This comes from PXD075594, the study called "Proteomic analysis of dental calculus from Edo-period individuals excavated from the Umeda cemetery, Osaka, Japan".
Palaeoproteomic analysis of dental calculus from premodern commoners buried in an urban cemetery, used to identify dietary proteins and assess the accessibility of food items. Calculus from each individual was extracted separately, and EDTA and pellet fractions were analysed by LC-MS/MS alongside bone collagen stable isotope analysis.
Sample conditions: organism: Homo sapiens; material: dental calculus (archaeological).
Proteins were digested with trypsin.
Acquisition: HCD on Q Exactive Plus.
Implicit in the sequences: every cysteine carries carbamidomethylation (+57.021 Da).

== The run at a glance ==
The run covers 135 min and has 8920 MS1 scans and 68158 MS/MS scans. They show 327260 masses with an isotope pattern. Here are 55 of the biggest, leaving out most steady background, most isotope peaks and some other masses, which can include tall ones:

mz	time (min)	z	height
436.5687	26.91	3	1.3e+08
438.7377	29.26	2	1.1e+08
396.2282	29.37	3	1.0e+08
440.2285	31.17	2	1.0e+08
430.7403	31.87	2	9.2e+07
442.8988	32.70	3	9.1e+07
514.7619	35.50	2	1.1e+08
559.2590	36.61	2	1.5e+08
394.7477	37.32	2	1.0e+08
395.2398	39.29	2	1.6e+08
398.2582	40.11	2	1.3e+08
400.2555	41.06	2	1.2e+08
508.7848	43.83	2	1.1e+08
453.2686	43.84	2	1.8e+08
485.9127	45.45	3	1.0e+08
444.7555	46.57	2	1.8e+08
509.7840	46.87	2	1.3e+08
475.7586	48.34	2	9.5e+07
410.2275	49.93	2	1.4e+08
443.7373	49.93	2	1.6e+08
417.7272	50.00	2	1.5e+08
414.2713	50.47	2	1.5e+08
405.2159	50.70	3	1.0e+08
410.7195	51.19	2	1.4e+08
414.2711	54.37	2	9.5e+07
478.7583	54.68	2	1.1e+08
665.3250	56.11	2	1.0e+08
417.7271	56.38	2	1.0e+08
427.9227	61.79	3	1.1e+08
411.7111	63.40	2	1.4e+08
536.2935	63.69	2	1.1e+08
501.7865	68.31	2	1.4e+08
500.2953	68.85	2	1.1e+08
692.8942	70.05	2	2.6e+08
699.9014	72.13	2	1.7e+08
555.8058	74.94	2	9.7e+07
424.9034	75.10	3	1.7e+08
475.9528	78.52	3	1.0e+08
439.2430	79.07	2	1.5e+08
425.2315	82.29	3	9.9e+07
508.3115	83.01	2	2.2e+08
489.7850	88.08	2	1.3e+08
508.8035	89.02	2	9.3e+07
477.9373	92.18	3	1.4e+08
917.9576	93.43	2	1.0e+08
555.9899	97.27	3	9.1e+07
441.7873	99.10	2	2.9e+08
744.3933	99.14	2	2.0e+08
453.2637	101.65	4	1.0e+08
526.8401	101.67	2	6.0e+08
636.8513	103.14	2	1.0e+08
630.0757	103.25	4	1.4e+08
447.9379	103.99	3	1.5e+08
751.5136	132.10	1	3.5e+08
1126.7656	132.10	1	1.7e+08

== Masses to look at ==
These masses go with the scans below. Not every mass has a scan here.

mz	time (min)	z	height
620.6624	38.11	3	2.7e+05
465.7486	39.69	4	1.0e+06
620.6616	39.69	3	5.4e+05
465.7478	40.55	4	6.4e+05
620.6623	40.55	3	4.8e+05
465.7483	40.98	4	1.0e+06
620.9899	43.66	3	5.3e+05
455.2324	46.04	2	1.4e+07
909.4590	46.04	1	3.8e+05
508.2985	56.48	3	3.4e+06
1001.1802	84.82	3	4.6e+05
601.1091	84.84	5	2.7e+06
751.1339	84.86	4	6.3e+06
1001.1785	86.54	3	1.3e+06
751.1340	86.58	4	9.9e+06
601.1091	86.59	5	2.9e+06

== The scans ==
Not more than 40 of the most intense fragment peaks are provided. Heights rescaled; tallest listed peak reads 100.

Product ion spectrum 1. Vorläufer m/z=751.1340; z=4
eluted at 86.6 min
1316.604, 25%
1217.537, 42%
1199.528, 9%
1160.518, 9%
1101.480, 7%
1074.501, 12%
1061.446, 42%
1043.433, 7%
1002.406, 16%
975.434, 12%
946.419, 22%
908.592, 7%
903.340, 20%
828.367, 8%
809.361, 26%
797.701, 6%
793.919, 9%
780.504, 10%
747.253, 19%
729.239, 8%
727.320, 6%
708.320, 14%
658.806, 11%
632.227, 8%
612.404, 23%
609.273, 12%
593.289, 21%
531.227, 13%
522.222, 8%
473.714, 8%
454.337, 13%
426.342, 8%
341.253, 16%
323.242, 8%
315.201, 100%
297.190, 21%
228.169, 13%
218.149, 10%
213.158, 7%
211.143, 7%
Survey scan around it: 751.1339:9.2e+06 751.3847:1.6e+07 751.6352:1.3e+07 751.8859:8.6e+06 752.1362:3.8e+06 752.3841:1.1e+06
Peak identities: 218.149 -> y2; 315.201 -> y3; 593.289 -> y5; 708.320 -> y6; 809.361 -> y7; 946.419 -> y8; 473.714 -> y8²⁺; 1061.446 -> y9; 531.227 -> y9²⁺; 1160.518 -> y10; 1217.537 -> y11; 609.273 -> y11²⁺; 1316.604 -> y12; 658.806 -> y12²⁺; 228.169 -> b2; 341.253 -> b3; 454.337 -> b4; 612.404 -> b6; 908.592 -> b9; 793.919 -> b15²⁺; 297.190 -> y3-H2O; 1043.433 -> y9-H2O; 522.222 -> y9-H2O²⁺; 1199.528 -> y11-H2O; 211.143 -> b2-NH3; 323.242 -> b3-H2O; 426.342 -> a4; 213.158 -> int VI
Peptide call: KVIISAPAKN(deam)EDATFVVGVN(deam)HTDYDPAK
Estimated probability: 85%

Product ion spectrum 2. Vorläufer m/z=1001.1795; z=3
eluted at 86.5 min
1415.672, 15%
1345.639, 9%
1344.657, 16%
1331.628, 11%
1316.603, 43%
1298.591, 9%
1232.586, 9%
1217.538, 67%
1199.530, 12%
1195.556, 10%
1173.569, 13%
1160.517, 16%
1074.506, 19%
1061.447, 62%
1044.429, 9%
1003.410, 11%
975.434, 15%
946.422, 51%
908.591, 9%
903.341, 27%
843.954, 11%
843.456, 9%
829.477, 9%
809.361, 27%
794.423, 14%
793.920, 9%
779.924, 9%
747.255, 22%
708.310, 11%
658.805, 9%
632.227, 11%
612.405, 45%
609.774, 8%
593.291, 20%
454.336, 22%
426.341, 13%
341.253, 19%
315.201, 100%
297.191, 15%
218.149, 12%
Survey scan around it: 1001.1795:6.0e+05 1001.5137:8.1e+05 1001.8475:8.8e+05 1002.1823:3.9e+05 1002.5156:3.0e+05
Same neutral mass as scan 1, in a different charge state and at about the same time. Recurring here: that scan's y6, y7, y8, y9, y10, y11, y12 and y12²⁺.
Peak identities: 218.149 -> y2; 315.201 -> y3; 593.291 -> y5; 708.310 -> y6; 809.361 -> y7; 946.422 -> y8; 1061.447 -> y9; 1160.517 -> y10; 1217.538 -> y11; 1316.603 -> y12; 658.805 -> y12²⁺; 1415.672 -> y13; 1195.556 -> y22²⁺; 341.253 -> b3; 454.336 -> b4; 612.405 -> b6; 908.591 -> b9; 793.920 -> b15²⁺; 843.456 -> b16²⁺; 297.191 -> y3-H2O; 1044.429 -> y9-NH3; 1199.530 -> y11-H2O; 1298.591 -> y12-H2O; 426.341 -> a4; 794.423 -> b15²⁺ isotope; 843.954 -> b16²⁺ isotope
Peptide call: KVIISAPAKN(deam)EDATFVVGVN(deam)HTDYDPAK
Estimated probability: 85%

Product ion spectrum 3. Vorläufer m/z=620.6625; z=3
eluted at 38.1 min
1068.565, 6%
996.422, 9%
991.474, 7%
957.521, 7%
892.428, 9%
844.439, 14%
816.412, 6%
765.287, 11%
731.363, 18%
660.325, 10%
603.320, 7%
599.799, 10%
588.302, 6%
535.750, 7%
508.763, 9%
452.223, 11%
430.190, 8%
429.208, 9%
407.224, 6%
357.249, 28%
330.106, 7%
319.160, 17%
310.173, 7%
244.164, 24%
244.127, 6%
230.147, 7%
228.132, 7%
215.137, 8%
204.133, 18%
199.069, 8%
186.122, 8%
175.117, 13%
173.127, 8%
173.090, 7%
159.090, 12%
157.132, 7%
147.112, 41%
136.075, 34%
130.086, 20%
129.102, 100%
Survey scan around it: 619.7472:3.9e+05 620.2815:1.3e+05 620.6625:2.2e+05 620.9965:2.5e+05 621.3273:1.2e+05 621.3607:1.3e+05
Peak identities: 147.112 -> y1; 204.133 -> y2; 319.160 -> y3; 660.325 -> y6; 731.363 -> y7; 844.439 -> y8; 957.521 -> y9; 230.147 -> b2; 173.090 -> b3²⁺; 452.223 -> b8²⁺; 508.763 -> b9²⁺; 129.102 -> y1-H2O; 130.086 -> y1-NH3; 186.122 -> y2-H2O; 429.208 -> y4-H2O; 430.190 -> y4-NH3; 1068.565 -> y10-NH3
Peptide call: TKDGHHVQLLANVQDGK
Estimated probability: 99%

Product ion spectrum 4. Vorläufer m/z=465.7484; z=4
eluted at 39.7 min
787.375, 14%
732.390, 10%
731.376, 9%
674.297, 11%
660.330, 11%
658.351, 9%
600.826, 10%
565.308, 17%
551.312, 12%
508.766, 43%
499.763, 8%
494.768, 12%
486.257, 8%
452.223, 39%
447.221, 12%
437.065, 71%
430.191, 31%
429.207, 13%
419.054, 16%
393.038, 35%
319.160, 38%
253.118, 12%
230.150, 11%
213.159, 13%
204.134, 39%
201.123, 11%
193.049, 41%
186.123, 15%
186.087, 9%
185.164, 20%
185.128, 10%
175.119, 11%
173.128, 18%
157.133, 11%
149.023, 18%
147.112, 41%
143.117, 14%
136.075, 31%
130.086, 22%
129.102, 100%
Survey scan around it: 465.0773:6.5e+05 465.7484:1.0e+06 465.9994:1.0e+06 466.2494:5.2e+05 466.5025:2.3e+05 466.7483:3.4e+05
Same neutral mass as scan 3, in a different charge state, but 2 min later. Recurring here: scan 3's b2, b8²⁺, b9²⁺, y1, y2, y3 and y6.
Peak identities: 147.112 -> y1; 204.134 -> y2; 319.160 -> y3; 447.221 -> y4; 660.330 -> y6; 230.150 -> b2; 452.223 -> b8²⁺; 508.766 -> b9²⁺; 565.308 -> b10²⁺; 600.826 -> b11²⁺; 129.102 -> y1-H2O; 130.086 -> y1-NH3; 186.123 -> y2-H2O; 429.207 -> y4-H2O; 430.191 -> y4-NH3; 499.763 -> b9-H2O²⁺
Peptide call: TKDGHHVQLLANVQDGK
Estimated probability: 99%

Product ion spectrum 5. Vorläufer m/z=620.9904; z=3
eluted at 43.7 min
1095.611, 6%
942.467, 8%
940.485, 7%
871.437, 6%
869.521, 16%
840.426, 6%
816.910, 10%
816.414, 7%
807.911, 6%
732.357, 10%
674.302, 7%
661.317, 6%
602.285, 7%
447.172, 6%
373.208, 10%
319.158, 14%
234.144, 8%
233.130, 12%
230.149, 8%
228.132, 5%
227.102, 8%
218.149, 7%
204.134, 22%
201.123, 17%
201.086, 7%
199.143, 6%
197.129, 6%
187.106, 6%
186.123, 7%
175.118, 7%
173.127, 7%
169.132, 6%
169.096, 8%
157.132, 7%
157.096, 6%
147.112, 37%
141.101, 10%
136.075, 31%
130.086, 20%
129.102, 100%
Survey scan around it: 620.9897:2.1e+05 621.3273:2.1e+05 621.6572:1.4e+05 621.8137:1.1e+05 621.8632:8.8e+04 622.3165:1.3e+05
Peak identities: 147.112 -> y1; 204.134 -> y2; 319.158 -> y3; 661.317 -> y6; 732.357 -> y7; 816.414 -> y15²⁺; 230.149 -> b2; 129.102 -> y1-H2O; 130.086 -> y1-NH3; 186.123 -> y2-H2O; 187.106 -> y2-NH3; 807.911 -> y15-NH3²⁺; 871.437 -> y16-H2O²⁺; 447.172 -> int DGHH; 816.910 -> y15²⁺ isotope
Peptide call: TKDGHHVQLLANVQ(deam)DGK
Estimated probability: 45%
Could also be: TKDGHHVQLLAN(deam)VQDGK 40%
Same sequence; the site is what is uncertain.

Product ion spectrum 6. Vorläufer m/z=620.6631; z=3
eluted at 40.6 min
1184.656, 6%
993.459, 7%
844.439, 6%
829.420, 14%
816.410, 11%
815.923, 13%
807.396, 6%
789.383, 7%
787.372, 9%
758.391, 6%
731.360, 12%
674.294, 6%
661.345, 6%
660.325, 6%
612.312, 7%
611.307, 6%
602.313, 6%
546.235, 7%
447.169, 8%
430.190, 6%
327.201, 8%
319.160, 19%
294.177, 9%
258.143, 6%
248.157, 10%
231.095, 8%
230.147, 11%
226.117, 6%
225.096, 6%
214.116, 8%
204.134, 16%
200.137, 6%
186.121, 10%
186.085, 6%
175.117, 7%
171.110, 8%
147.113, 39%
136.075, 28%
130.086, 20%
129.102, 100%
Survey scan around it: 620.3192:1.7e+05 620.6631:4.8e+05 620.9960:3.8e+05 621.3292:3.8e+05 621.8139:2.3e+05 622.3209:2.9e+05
The same precursor as scan 3, but 2 min later. The peaks in common include that scan's b2, y1, y2, y3, y6, y7 and y8.
Peak identities: 147.113 -> y1; 204.134 -> y2; 319.160 -> y3; 660.325 -> y6; 731.360 -> y7; 844.439 -> y8; 1184.656 -> y11; 758.391 -> y14²⁺; 815.923 -> y15²⁺; 230.147 -> b2; 129.102 -> y1-H2O; 130.086 -> y1-NH3; 186.121 -> y2-H2O; 430.190 -> y4-NH3; 807.396 -> y15-NH3²⁺; 447.169 -> int DGHH
Peptide call: TKDGHHVQLLANVQDGK
Estimated probability: 99%

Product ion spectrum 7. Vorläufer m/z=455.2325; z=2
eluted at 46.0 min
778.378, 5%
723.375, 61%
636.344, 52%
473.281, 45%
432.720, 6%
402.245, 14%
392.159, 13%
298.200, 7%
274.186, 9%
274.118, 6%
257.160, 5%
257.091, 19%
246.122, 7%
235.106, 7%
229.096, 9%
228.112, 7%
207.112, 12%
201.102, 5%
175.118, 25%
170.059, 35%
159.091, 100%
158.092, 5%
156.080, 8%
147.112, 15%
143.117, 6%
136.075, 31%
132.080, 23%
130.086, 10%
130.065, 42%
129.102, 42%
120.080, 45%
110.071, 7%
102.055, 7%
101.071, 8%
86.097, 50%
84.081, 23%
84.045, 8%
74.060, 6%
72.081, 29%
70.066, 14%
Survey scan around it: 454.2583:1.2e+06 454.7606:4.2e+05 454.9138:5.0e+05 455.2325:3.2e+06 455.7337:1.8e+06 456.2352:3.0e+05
Peak identities: 175.118 -> y1; 274.186 -> y2; 402.245 -> y3; 473.281 -> y4; 636.344 -> y5; 723.375 -> y6; 274.118 -> b2; 158.092 -> y1-NH3; 257.160 -> y2-NH3; 246.122 -> a2; 207.112 -> int YA-CO; 235.106 -> int YA; 72.081 -> imm V; 84.045 -> imm Q-NH3; 101.071 -> imm Q; 136.075 -> imm Y; 159.091 -> imm W
Peptide call: WSYAQVR
Estimated probability: 98%

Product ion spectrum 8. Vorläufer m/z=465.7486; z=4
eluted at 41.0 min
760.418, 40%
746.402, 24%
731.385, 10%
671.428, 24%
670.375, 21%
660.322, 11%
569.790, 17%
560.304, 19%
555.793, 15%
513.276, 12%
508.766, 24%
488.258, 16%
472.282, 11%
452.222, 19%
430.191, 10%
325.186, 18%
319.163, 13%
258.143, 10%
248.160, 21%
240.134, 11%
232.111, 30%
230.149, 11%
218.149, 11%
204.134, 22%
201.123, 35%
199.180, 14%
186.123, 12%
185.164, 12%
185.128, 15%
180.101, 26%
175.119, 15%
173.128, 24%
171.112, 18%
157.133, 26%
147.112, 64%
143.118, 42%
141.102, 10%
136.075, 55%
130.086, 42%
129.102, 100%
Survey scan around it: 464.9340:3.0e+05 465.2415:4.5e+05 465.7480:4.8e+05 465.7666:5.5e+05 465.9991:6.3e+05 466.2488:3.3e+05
Same neutral mass as scan 3, in a different charge state, but 3 min later. Shared peaks include that scan's b2, b8²⁺, b9²⁺, y1, y2 and y3.
Peak identities: 147.112 -> y1; 204.134 -> y2; 319.163 -> y3; 230.149 -> b2; 452.222 -> b8²⁺; 508.766 -> b9²⁺; 129.102 -> y1-H2O; 130.086 -> y1-NH3; 186.123 -> y2-H2O; 430.191 -> y4-NH3
Peptide call: TKDGHHVQLLANVQDGK
Estimated probability: 90%

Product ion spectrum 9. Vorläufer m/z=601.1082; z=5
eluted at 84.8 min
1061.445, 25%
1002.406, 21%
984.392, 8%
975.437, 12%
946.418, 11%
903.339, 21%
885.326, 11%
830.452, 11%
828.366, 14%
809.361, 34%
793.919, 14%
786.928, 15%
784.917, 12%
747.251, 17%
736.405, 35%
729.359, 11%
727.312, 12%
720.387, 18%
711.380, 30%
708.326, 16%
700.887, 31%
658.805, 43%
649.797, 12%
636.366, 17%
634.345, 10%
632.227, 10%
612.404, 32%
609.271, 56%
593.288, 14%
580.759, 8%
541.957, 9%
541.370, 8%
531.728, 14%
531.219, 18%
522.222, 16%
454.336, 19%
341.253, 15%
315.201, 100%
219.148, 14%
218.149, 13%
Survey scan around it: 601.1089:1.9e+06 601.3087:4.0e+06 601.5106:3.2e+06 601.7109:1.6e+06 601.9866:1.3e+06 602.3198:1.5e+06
Same neutral mass as scan 1, in a different charge state, but 2 min earlier. Shared peaks include scan 1's y2, y3, y5, y7, y8, y9, y11²⁺ and y12²⁺.
Peak identities: 218.149 -> y2; 315.201 -> y3; 593.288 -> y5; 809.361 -> y7; 946.418 -> y8; 1061.445 -> y9; 580.759 -> y10²⁺; 609.271 -> y11²⁺; 658.805 -> y12²⁺; 341.253 -> b3; 454.336 -> b4; 541.370 -> b5; 612.404 -> b6; 634.345 -> b12²⁺; 720.387 -> b14²⁺; 793.919 -> b15²⁺; 522.222 -> y9-H2O²⁺; 649.797 -> y12-H2O²⁺; 711.380 -> b14-H2O²⁺; 784.917 -> b15-H2O²⁺
Peptide call: KVIISAPAKN(deam)EDATFVVGVN(deam)HTDYDPAK
Estimated probability: 90%

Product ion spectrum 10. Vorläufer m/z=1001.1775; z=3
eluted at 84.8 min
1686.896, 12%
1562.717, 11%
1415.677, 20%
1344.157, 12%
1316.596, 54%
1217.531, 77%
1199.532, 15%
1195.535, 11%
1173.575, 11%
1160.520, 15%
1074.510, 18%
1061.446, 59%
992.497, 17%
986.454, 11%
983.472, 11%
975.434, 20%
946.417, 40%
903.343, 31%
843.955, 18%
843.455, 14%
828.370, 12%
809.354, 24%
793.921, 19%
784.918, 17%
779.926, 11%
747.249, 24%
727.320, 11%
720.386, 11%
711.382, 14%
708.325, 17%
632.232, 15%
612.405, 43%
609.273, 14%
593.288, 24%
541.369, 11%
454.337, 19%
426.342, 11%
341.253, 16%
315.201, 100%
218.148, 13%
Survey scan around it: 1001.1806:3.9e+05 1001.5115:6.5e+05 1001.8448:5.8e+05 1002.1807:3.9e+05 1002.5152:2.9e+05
Same neutral mass as scan 1, in a different charge state, but 2 min earlier. Recurring here: scan 1's y6, y7, y8, y9, y10, y11, y11²⁺ and y12.
Peak identities: 218.148 -> y2; 315.201 -> y3; 593.288 -> y5; 708.325 -> y6; 809.354 -> y7; 946.417 -> y8; 1061.446 -> y9; 1160.520 -> y10; 1217.531 -> y11; 609.273 -> y11²⁺; 1316.596 -> y12; 1415.677 -> y13; 341.253 -> b3; 454.337 -> b4; 541.369 -> b5; 612.405 -> b6; 720.386 -> b14²⁺; 793.921 -> b15²⁺; 843.455 -> b16²⁺; 1344.157 -> b25²⁺; 1199.532 -> y11-H2O; 711.382 -> b14-H2O²⁺; 784.918 -> b15-H2O²⁺; 426.342 -> a4; 843.955 -> b16²⁺ isotope
Peptide call: KVIISAPAKN(deam)EDATFVVGVN(deam)HTDYDPAK
Estimated probability: 90%

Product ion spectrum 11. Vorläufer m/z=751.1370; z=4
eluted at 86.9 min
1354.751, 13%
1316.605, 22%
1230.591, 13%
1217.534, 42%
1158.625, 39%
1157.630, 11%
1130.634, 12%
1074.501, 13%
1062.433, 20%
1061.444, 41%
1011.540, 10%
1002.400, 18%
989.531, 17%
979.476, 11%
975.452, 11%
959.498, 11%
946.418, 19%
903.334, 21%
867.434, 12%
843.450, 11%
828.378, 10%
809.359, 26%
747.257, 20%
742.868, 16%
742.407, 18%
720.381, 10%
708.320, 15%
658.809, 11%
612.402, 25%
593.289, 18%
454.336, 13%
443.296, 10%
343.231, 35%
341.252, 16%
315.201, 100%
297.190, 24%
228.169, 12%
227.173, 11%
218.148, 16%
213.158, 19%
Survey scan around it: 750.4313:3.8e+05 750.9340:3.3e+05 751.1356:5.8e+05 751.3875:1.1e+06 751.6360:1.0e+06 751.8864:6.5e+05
Same neutral mass as scan 2, in a different charge state and at about the same time. Recurring here: that scan's y5, y6, y7, y8, y9, y11, y12 and y12²⁺.
Peak identities: 218.148 -> y2; 315.201 -> y3; 593.289 -> y5; 708.320 -> y6; 809.359 -> y7; 946.418 -> y8; 1061.444 -> y9; 1217.534 -> y11; 1316.605 -> y12; 658.809 -> y12²⁺; 228.169 -> b2; 341.252 -> b3; 454.336 -> b4; 612.402 -> b6; 720.381 -> b14²⁺; 843.450 -> b16²⁺; 297.190 -> y3-H2O; 213.158 -> int VI; 227.173 -> int II
Peptide call: KVIISAPAKN(deam)EDATFVVGVN(deam)HTDYDPAK
Estimated probability: 80%
Could also be: KVIISAPAKNEDATFVVGVN(deam)HTDYDPAK at M+1 10%
Either deamidation, or the instrument picked a heavier isotope.

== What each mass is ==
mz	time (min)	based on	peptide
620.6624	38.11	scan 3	TKDGHHVQLLANVQDGK
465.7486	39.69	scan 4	TKDGHHVQLLANVQDGK
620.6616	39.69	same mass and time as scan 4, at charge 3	TKDGHHVQLLANVQDGK
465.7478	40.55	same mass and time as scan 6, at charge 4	TKDGHHVQLLANVQDGK
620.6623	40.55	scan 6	TKDGHHVQLLANVQDGK
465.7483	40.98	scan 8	TKDGHHVQLLANVQDGK
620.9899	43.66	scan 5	TKDGHHVQLLANVQ(deam)DGK (site uncertain)
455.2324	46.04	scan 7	WSYAQVR
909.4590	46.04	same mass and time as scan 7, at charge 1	WSYAQVR
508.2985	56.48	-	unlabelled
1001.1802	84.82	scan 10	KVIISAPAKN(deam)EDATFVVGVN(deam)HTDYDPAK
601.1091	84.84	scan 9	KVIISAPAKN(deam)EDATFVVGVN(deam)HTDYDPAK
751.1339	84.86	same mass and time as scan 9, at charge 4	KVIISAPAKN(deam)EDATFVVGVN(deam)HTDYDPAK
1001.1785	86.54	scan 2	KVIISAPAKN(deam)EDATFVVGVN(deam)HTDYDPAK
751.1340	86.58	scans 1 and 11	KVIISAPAKN(deam)EDATFVVGVN(deam)HTDYDPAK
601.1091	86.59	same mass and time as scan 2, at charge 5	KVIISAPAKN(deam)EDATFVVGVN(deam)HTDYDPAK